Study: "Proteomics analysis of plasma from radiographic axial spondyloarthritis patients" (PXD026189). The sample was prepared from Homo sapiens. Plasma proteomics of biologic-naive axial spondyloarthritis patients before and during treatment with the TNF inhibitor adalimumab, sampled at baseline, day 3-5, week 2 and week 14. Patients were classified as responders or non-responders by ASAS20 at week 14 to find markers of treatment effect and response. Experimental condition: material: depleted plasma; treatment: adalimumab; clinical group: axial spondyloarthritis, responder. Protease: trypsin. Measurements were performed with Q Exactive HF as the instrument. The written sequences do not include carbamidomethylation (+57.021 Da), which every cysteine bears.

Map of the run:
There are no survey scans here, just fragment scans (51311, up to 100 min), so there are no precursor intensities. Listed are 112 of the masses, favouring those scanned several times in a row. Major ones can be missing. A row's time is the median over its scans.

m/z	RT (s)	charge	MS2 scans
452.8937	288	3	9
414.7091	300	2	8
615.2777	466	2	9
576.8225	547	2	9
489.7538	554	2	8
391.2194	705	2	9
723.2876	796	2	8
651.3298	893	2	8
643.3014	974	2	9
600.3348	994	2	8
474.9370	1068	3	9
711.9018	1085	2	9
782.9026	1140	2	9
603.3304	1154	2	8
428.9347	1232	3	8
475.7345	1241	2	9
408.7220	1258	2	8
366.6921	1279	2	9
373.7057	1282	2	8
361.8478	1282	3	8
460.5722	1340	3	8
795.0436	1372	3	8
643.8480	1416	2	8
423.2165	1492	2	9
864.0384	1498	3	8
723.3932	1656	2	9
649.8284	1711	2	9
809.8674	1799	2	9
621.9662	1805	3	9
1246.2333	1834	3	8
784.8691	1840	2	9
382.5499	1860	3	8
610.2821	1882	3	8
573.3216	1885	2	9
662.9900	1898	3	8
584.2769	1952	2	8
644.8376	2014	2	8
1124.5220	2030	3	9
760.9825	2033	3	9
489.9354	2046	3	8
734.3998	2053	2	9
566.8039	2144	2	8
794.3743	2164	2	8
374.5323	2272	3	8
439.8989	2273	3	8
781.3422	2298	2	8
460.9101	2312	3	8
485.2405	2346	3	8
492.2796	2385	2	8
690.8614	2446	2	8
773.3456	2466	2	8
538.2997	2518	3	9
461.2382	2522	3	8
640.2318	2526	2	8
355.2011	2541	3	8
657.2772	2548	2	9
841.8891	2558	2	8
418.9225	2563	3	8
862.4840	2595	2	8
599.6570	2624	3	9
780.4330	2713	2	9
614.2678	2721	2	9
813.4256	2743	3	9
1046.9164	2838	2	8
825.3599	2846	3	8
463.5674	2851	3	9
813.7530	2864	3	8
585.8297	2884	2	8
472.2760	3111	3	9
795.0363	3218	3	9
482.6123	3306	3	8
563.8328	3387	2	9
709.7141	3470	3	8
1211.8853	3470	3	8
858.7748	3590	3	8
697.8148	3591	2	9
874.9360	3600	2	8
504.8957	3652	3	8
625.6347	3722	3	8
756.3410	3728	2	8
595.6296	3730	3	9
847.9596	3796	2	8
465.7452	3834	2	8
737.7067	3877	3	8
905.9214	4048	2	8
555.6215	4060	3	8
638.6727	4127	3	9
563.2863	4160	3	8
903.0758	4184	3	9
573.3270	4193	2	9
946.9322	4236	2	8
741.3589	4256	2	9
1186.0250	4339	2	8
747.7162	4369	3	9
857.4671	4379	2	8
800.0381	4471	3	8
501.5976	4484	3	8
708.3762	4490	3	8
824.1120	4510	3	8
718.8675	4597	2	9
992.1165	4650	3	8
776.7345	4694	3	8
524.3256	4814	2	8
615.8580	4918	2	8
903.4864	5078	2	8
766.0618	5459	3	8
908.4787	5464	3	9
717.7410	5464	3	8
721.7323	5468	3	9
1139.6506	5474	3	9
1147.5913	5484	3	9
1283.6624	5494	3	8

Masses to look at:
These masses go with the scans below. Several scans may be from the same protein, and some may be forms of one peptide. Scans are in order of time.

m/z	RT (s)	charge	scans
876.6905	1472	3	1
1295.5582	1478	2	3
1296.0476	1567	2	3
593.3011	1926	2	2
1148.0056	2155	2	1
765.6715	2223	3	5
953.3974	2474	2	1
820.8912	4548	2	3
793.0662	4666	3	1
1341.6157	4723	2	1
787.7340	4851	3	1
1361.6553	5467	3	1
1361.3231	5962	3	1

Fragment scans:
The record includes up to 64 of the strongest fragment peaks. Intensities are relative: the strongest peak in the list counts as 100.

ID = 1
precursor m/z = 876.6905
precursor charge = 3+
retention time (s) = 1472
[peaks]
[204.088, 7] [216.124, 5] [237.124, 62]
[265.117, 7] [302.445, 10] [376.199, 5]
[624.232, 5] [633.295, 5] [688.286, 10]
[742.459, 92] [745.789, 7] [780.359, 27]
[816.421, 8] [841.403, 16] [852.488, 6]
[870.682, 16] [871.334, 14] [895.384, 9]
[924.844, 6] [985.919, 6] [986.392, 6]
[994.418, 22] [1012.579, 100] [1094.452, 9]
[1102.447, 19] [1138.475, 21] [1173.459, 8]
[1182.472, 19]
Possible identities:
- TYCSEPEKVDKDNEDFQESNR with a potassium ion in place of a proton (+37.956 Da) (unlocalised)	highly likely
Fragment matches:
- a2, 237.124
- b2, 265.117
- y3, 376.199
- b10++, 624.232
- y5, 633.295
- b11++, 688.286
- b12++, 745.789
- y6, 780.359
- precursor-H2O+++, 870.682
- y7, 895.384
- b15++, 924.844
- y16-NH3++, 985.919
- y16++, 994.418
- y18++, 1102.447
- y9, 1138.475
- y19-H2O++, 1173.459
- y19++, 1182.472

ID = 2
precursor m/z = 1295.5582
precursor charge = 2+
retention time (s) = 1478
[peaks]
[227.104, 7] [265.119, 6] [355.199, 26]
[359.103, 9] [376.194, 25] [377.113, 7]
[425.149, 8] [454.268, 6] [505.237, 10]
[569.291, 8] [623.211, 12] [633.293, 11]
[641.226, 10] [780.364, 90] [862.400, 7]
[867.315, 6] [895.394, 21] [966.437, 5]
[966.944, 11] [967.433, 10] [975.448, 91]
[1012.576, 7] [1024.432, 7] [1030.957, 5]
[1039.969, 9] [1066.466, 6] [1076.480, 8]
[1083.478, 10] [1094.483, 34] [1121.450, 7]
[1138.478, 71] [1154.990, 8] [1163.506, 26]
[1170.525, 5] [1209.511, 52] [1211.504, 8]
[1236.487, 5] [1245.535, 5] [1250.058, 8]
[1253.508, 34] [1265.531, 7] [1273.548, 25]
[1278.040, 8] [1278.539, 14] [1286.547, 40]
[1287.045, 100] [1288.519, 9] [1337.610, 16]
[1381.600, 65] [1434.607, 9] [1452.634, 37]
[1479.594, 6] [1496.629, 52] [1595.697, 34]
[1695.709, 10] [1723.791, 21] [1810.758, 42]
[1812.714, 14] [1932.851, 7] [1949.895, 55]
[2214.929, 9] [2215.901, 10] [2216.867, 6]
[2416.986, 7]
Compared with scan 1, this peptide measures about 37.95 Da lighter. Shared peaks include that scan's b2, y3, y5, y6, y7 and y9. Shifted by that mass, divided by the ion's charge: scan 1's y16++ to 975.448, y18++ to 1083.478, y19++ to 1163.506.
Possible identities:
- TYCSEPEKVDKDNEDFQESNR	almost certain
Fragment matches:
- internal EP, 227.104
- b2, 265.119
- internal PEK, 355.199
- internal CSE-H2O, 359.103
- y3, 376.194
- internal CSE, 377.113
- b3, 425.149
- internal PEKV, 454.268
- y4, 505.237
- internal PEKVD, 569.291
- b5-H2O, 623.211
- y5, 633.293
- b5, 641.226
- y6, 780.364
- y14++, 862.400
- b7, 867.315
- y7, 895.394
- y16-H2O++, 966.437
- y16++, 975.448
- y8, 1024.432
- y17-H2O++, 1030.957
- y17++, 1039.969
- b9-H2O, 1076.480
- y18++, 1083.478
- b9, 1094.483
- y9-NH3, 1121.450
- y9, 1138.478
- y19-NH3++, 1154.990
- y19++, 1163.506
- b10, 1209.511
- y10-NH3, 1236.487
- y10, 1253.508
- precursor-H2O++, 1286.547
- precursor-NH3++, 1287.045
- b11, 1337.610
- y11, 1381.600
- b12, 1452.634
- y12-NH3, 1479.594
- y12, 1496.629
- y13, 1595.697
- b14, 1695.709
- y14, 1723.791
- b15, 1810.758
- y16-NH3, 1932.851
- y16, 1949.895
- b18, 2214.929

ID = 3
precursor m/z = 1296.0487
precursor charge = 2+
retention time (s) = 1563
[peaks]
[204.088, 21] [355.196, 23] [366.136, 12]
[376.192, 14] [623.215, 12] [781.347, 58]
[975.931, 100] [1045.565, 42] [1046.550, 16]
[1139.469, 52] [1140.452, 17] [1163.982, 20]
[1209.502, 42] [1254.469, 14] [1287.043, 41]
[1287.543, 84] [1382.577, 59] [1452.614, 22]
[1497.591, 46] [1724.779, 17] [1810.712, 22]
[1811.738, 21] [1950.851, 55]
Compared with scan 2, the neutral mass is about 0.98 Da heavier. Shared peaks include that scan's b10, b12 and y3. Moved by the same mass: that scan's y6 to 781.347, y9 to 1139.469, y10 to 1254.469, y11 to 1382.577, y12 to 1497.591.
Possible identities:
- TYCSEPEKVDKDNEDFQ[Deamidated]ESNR	highly likely
Fragment matches:
- internal PEK, 355.196
- y3, 376.192
- b5-H2O, 623.215
- y6, 781.347
- y16++, 975.931
- y9, 1139.469
- y19++, 1163.982
- b10, 1209.502
- y10, 1254.469
- precursor-H2O++, 1287.043
- precursor-NH3++, 1287.543
- y11, 1382.577
- b12, 1452.614
- y12, 1497.591
- y14, 1724.779
- b15, 1810.712
- y16, 1950.851

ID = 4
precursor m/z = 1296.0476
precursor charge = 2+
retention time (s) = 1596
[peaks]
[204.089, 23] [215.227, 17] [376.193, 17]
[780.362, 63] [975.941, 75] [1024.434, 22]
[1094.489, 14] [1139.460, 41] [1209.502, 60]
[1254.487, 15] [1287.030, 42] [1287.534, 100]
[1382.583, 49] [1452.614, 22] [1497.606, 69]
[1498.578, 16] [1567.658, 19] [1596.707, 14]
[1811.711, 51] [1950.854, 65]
Same precursor as scan 3. A modification may sit on another residue here, which would move the fragments between the two sites. Shared peaks include that scan's b12, y3, y9, y10, y11, y12, y16 and y16++.
Possible identities:
- TYCSEPEKVDKDN[Deamidated]EDFQESNR	highly likely
Fragment matches:
- y3, 376.193
- y6, 780.362
- y16++, 975.941
- y8, 1024.434
- b9, 1094.489
- y9, 1139.460
- b10, 1209.502
- y10, 1254.487
- precursor-H2O++, 1287.030
- precursor-NH3++, 1287.534
- y11, 1382.583
- b12, 1452.614
- y12, 1497.606
- b13, 1567.658
- y13, 1596.707
- b15, 1811.711
- y16, 1950.854

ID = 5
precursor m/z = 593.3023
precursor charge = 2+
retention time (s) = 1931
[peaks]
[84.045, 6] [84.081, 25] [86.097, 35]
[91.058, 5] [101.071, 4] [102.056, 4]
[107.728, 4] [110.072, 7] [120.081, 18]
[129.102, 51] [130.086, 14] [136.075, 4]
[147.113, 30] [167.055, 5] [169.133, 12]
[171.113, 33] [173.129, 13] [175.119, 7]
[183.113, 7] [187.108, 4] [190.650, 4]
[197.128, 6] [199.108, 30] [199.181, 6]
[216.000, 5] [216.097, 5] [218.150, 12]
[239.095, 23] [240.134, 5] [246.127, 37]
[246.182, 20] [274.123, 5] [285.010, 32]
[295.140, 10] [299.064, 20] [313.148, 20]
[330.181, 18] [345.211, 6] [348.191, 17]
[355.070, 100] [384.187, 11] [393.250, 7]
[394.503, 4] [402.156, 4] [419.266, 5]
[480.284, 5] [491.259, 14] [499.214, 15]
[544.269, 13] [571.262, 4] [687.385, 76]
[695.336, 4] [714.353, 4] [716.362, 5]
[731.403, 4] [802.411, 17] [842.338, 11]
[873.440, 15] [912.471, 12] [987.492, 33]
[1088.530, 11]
Possible identities:
- PTNADPVCLAK	almost certain
Fragment matches:
- immonium K-NH3, 84.081
- immonium L/I, 86.097
- y1-H2O, 129.102
- y1-NH3, 130.086
- y1, 147.113
- internal PV-CO, 169.133
- a2, 171.113
- internal PV, 197.128
- b2, 199.108
- internal TN, 216.097
- y2, 218.150
- internal CL-CO, 246.127
- internal CL, 274.123
- b3-H2O, 295.140
- b3, 313.148
- b4, 384.187
- y4, 491.259
- b5, 499.214
- y6, 687.385
- b7, 695.336
- y7, 802.411
- y8, 873.440
- y9, 987.492
- y10, 1088.530

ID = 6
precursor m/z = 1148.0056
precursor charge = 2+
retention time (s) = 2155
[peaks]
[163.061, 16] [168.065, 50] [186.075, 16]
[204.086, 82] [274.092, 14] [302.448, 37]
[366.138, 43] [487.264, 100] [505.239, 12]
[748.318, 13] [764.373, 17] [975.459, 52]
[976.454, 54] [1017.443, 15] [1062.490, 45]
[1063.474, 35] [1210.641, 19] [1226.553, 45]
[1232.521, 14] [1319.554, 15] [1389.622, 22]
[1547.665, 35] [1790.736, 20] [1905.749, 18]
Possible identities:
- FNKN[Deamidated]NEGTYYSPN[Deamidated]YNPQSR	more likely than not
- FN[Deamidated]KNNEGTYYSPN[Deamidated]YNPQSR	less likely
- FNKN[Deamidated]NEGTYYSPNYN[Deamidated]PQSR	less likely
Fragment matches (first sequence):
- y4, 487.264
- b4, 505.239
- b6, 748.318
- y6, 764.373
- y8, 976.454
- b17++, 1017.443
- y9, 1063.474
- y10, 1226.553
- b10, 1232.521
- b11, 1319.554
- y11, 1389.622
- y13, 1547.665
- y15, 1790.736

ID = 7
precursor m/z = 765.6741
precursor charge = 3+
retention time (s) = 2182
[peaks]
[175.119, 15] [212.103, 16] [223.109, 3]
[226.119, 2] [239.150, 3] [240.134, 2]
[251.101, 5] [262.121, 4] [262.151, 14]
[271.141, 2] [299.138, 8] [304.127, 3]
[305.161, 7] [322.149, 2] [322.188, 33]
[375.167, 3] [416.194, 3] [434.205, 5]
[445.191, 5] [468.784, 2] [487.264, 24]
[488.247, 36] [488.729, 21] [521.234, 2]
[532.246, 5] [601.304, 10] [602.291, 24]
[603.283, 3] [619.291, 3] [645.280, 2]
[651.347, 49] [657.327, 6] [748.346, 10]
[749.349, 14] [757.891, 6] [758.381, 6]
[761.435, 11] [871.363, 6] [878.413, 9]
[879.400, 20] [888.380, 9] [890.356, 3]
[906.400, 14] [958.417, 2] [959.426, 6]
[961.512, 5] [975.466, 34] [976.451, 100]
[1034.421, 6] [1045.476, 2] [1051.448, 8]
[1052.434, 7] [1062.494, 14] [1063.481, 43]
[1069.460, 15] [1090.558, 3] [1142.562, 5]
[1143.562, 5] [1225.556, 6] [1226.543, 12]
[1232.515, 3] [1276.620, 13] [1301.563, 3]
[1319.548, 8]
Possible identities:
- FNKNN[Deamidated]EGTYYSPNYNPQ[Deamidated]SR	about even
- FNKN[Deamidated]NEGTYYSPNYNPQ[Deamidated]SR	less likely
- FN[Deamidated]KNNEGTYYSPNYNPQ[Deamidated]SR	less likely
- FNKNN[Deamidated]EGTYYSPNYN[Deamidated]PQSR	less likely
Fragment matches (first sequence):
- y1, 175.119
- internal PN, 212.103
- internal YS-CO, 223.109
- internal YS, 251.101
- b2, 262.121
- y2, 262.151
- internal SPN, 299.138
- internal PNY, 375.167
- b8-NH3++, 445.191
- y4, 488.247
- y8++, 488.729
- y9++, 532.246
- y5, 602.291
- b5, 619.291
- y7, 879.400
- b8-H2O, 888.380
- b8, 906.400
- y8-NH3, 959.426
- y8, 976.451
- y9-H2O, 1045.476
- b9-H2O, 1051.448
- b9-NH3, 1052.434
- y9, 1063.481
- b9, 1069.460
- y10, 1226.543
- b10, 1232.515
- b11-H2O, 1301.563
- b11, 1319.548

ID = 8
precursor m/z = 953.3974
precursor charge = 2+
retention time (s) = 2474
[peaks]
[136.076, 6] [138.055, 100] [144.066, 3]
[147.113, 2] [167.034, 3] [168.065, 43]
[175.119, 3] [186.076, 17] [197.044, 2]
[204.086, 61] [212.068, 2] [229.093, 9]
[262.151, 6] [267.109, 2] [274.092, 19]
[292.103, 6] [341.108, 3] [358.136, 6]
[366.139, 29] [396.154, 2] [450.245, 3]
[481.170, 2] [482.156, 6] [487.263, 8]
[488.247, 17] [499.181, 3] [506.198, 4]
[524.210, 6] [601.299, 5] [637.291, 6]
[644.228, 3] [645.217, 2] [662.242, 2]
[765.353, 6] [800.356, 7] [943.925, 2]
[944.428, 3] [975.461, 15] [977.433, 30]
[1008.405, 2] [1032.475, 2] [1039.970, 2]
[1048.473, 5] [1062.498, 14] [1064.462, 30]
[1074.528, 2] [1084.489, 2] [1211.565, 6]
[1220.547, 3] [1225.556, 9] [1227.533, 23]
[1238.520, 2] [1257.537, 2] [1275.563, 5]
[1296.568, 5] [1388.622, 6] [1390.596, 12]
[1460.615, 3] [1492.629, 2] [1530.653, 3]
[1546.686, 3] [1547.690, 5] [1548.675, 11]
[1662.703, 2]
Possible identities:
- NNEGTYYSPN[Deamidated]YNPQ[Deamidated]SR	highly likely
- NNEGTYYSPN[Deamidated]YN[Deamidated]PQSR	less likely
Fragment matches (first sequence):
- immonium Y, 136.076
- y1, 175.119
- b2-NH3, 212.068
- b2, 229.093
- y2, 262.151
- b3-NH3, 341.108
- b3, 358.136
- y4, 488.247
- b5-NH3, 499.181
- b6-NH3, 662.242
- y6, 765.353
- y8, 977.433
- b9-H2O, 1008.405
- y9, 1064.462
- y10, 1227.533
- y11, 1390.596
- y13-H2O, 1530.653

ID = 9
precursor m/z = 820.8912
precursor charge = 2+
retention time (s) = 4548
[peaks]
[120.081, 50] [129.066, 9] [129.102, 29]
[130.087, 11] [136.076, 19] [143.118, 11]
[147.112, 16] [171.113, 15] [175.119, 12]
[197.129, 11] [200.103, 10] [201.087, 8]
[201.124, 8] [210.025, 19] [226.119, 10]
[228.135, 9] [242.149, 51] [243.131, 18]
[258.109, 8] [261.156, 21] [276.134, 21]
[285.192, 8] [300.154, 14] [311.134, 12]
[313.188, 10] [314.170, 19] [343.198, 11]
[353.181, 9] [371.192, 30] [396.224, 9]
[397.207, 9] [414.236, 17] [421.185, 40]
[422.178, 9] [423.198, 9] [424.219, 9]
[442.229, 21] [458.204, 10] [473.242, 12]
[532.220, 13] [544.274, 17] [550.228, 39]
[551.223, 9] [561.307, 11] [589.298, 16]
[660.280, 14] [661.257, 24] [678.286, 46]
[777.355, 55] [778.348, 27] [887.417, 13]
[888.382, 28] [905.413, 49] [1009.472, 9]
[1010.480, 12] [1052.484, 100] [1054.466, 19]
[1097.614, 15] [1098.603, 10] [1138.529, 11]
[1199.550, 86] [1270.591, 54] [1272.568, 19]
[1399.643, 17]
Possible identities:
- AGLQ[Deamidated]AFFQVQECNK	almost certain
Fragment matches:
- immonium F, 120.081
- b2, 129.066
- y1-H2O, 129.102
- y1-NH3, 130.087
- internal GL-CO, 143.118
- y1, 147.112
- internal GL, 171.113
- internal Q[Deamidated]A, 201.087
- internal QV, 228.135
- b3, 242.149
- internal LQ[Deamidated], 243.131
- internal QE, 258.109
- y2, 261.156
- internal FQ, 276.134
- internal GLQ[Deamidated], 300.154
- internal LQ[Deamidated]A, 314.170
- a4, 343.198
- b4-H2O, 353.181
- b4, 371.192
- a5, 414.236
- y3, 421.185
- b5-H2O, 424.219
- b5, 442.229
- y4-H2O, 532.220
- y4, 550.228
- a6, 561.307
- b6, 589.298
- y5-H2O, 660.280
- y5-NH3, 661.257
- y5, 678.286
- y6, 777.355
- y7-NH3, 888.382
- y7, 905.413
- y8, 1052.484
- y9, 1199.550
- y10, 1270.591

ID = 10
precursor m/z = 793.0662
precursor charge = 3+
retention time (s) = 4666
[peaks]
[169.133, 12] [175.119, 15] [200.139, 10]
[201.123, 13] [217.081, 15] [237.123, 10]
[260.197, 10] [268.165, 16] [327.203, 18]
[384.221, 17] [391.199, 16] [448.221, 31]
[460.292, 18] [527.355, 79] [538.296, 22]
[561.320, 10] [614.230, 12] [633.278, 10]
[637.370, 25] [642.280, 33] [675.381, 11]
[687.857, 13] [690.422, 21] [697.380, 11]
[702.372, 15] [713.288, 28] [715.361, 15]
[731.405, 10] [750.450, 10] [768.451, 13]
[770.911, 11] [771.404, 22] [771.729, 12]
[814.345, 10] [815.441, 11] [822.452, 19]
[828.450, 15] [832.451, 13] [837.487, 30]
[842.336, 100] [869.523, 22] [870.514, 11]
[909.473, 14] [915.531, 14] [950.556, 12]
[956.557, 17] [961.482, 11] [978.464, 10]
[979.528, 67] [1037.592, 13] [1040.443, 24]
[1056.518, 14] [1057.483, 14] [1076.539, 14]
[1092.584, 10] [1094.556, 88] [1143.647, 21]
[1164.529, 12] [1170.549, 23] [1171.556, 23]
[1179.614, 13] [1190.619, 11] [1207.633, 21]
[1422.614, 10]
Possible identities:
- MYYSAVEPTKDIFTGLIGPM[Oxidation]K	about even
Fragment matches:
- y3-CH4SO, 327.203
- y4-CH4SO, 384.221
- y3, 391.199
- y4, 448.221
- y10-NH3++, 538.296
- y7, 731.405
- precursor-CH4SO+++, 771.729
- y8-NH3, 815.441
- y8, 832.451
- y9-CH4SO, 915.531
- y9, 979.528
- b10, 1170.549
- b10 13C, 1171.556
- y11-NH3, 1190.619
- y11, 1207.633

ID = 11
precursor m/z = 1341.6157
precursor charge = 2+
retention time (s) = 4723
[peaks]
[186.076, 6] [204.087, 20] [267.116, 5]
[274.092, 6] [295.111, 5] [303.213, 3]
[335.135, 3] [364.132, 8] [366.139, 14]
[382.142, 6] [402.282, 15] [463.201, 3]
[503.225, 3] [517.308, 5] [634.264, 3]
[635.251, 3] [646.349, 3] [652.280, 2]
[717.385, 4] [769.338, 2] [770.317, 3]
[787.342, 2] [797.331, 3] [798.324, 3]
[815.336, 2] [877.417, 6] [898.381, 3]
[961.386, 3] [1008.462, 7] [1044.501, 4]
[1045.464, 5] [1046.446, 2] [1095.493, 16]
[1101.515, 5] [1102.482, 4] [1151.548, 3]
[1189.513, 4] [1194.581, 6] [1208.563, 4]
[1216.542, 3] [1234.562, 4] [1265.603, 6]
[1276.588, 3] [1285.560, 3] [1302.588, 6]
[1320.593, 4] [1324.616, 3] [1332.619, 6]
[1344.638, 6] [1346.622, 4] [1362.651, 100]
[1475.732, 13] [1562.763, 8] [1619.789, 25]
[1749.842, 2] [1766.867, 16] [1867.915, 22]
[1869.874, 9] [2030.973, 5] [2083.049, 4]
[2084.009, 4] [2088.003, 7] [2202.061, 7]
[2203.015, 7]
Possible identities:
- MYSVNGYTFGSLPGLSMCAEDRVK	almost certain
Fragment matches:
- a2, 267.116
- b2, 295.111
- internal NGY, 335.135
- b3-H2O, 364.132
- b3, 382.142
- y3, 402.282
- b4-H2O, 463.201
- y4, 517.308
- b6-H2O, 634.264
- b6-NH3, 635.251
- y5, 646.349
- b6, 652.280
- y6, 717.385
- a7, 787.342
- b7-H2O, 797.331
- b7-NH3, 798.324
- b7, 815.336
- y7, 877.417
- b8-H2O, 898.381
- y8, 1008.462
- y19++, 1044.501
- b9-H2O, 1045.464
- b9-NH3, 1046.446
- y9, 1095.493
- y20++, 1101.515
- b10-H2O, 1102.482
- b11-H2O, 1189.513
- y22++, 1194.581
- y10, 1208.563
- y11, 1265.603
- b12-H2O, 1302.588
- b12, 1320.593
- precursor-H2O++, 1332.619
- y12-H2O, 1344.638
- y12, 1362.651
- y13, 1475.732
- y14, 1562.763
- y15, 1619.789
- y16-NH3, 1749.842
- y16, 1766.867
- y17, 1867.915
- y18, 2030.973
- y19, 2088.003
- y20, 2202.061

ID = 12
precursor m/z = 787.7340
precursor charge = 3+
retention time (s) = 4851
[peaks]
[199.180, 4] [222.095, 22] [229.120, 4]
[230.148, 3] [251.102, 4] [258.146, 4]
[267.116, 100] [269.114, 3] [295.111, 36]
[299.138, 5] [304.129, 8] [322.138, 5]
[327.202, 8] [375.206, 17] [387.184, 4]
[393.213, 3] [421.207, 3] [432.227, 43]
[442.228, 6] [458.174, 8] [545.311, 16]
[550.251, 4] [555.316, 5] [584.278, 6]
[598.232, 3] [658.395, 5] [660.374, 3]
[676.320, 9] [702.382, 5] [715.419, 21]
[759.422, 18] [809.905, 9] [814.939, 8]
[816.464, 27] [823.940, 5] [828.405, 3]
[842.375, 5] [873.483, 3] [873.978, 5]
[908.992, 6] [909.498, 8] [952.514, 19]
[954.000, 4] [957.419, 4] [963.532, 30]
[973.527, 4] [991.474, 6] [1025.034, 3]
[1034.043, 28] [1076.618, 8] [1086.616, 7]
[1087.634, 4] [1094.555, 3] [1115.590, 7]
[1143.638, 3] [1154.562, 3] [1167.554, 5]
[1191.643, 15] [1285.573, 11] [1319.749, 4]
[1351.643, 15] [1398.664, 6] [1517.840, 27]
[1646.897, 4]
Possible identities:
- MYYSAVEPTKDIFTGLIGPMK	almost certain
Fragment matches:
- internal VE, 229.120
- internal TK, 230.148
- internal YS, 251.102
- internal SAV, 258.146
- a2, 267.116
- b2, 295.111
- internal YSA-H2O, 304.129
- internal YSA, 322.138
- internal PTK, 327.202
- y3, 375.206
- internal SAVE, 387.184
- internal YSAV, 421.207
- y4, 432.227
- internal PTKD, 442.228
- b3, 458.174
- y5, 545.311
- internal PTKDI, 555.316
- b5-H2O, 598.232
- y6, 658.395
- y12++, 660.374
- y13-NH3++, 702.382
- y7, 715.419
- y14++, 759.422
- y15-H2O++, 814.939
- y8, 816.464
- y15++, 823.940
- y16++, 873.483
- y16++ 13C, 873.978
- y17++, 908.992
- y17++ 13C, 909.498
- y18++, 952.514
- y9, 963.532
- y19-H2O++, 1025.034
- y19++, 1034.043
- y10, 1076.618
- y11, 1191.643
- b11, 1285.573
- y12, 1319.749
- b12, 1398.664
- y14, 1517.840

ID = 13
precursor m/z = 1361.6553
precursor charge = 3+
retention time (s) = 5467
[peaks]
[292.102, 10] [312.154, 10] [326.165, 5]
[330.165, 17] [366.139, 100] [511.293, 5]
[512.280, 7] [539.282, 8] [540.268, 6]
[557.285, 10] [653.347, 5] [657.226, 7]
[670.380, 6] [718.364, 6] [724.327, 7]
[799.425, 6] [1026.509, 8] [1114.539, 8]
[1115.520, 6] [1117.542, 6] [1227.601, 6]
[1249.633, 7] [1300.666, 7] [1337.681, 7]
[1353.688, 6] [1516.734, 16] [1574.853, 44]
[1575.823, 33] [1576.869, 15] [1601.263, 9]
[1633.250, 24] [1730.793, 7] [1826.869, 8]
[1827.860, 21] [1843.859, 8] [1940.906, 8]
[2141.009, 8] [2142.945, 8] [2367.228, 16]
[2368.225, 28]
Possible identities:
- IDTINLFPATLFDAYM[Oxidation]VAQNPGEWMLSCQNLN[Deamidated]HLK with an M+1 precursor	highly likely
Fragment matches:
- b3-H2O, 312.154
- b3, 330.165
- y4, 512.280
- b5-H2O, 539.282
- b5-NH3, 540.268
- b5, 557.285
- b6-NH3, 653.347
- b6, 670.380
- b7-H2O, 799.425
- y9, 1114.539
- y10, 1227.601
- y28-CH4SO++, 1601.263
- y28++, 1633.250
- y14, 1730.793
- y15, 1827.860
- y18, 2141.009

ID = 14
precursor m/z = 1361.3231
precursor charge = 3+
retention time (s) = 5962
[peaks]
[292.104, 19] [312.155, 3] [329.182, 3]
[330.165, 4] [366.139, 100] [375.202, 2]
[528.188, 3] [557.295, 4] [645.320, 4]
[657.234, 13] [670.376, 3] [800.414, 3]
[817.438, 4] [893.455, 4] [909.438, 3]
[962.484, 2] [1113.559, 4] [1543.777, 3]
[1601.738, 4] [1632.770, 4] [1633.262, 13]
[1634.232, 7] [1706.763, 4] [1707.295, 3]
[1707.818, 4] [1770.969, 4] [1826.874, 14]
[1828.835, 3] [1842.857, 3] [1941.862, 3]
Possible identities:
- IDTINLFPATLFDAYM[Oxidation]VAQN[Deamidated]PGEWMLSCQNLNHLK	less likely
- IDTINLFPATLFDAYM[Oxidation]VAQ[Deamidated]NPGEWMLSCQNLNHLK	less likely
- IDTINLFPATLFDAYMVAQN[Deamidated]PGEWM[Oxidation]LSCQNLNHLK	less likely
- IDTINLFPATLFDAYMVAQN[Deamidated]P[Oxidation]GEWMLSCQNLNHLK	less likely
Fragment matches (first sequence):
- b3-H2O, 312.155
- internal TIN, 329.182
- b3, 330.165
- internal NLF, 375.202
- b5, 557.295
- internal PATLFD, 645.320
- b6, 670.376
- b7-NH3, 800.414
- b7, 817.438
- y9, 1113.559
- y12, 1543.777
- y28++, 1633.262
- y29++, 1706.763
- y15, 1826.874
- y16, 1941.862

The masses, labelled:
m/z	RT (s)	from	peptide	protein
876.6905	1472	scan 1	TYCSEPEKVDKDNEDFQESNR + a potassium ion in place of a proton (+37.956 Da) (site open)	CP
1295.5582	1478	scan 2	TYCSEPEKVDKDNEDFQESNR	CP
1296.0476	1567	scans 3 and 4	TYCSEPEKVDKDN[Deamidated]EDFQESNR	CP
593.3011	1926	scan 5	PTNADPVCLAK	CP
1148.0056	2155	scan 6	FNKN[Deamidated]NEGTYYSPN[Deamidated]YNPQSR (site uncertain)	CP
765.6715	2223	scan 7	FNKNN[Deamidated]EGTYYSPNYNPQ[Deamidated]SR (site uncertain)	CP
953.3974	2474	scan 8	NNEGTYYSPN[Deamidated]YNPQ[Deamidated]SR (site uncertain)	CP
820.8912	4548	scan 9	AGLQ[Deamidated]AFFQVQECNK	CP
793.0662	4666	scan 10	MYYSAVEPTKDIFTGLIGPM[Oxidation]K (only a guess)	CP, if the peptide is right
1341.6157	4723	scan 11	MYSVNGYTFGSLPGLSMCAEDRVK	CP
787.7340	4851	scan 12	MYYSAVEPTKDIFTGLIGPMK	CP
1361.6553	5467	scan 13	IDTINLFPATLFDAYM[Oxidation]VAQNPGEWMLSCQNLN[Deamidated]HLK with an M+1 precursor	CP
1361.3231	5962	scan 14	IDTINLFPATLFDAYM[Oxidation]VAQN[Deamidated]PGEWMLSCQNLNHLK (only a guess)	CP, if the peptide is right

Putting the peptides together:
- Scans 1, 2, 3, 4, 5, 6, 7, 8, 9, 11, 12 and 13: 8 peptides of Ceruloplasmin (CP, P00450). These scans cover residues 238-282, 311-359, 482-500 and 527-558 of its 1065 residues. Scans 10 and 14 may belong here too.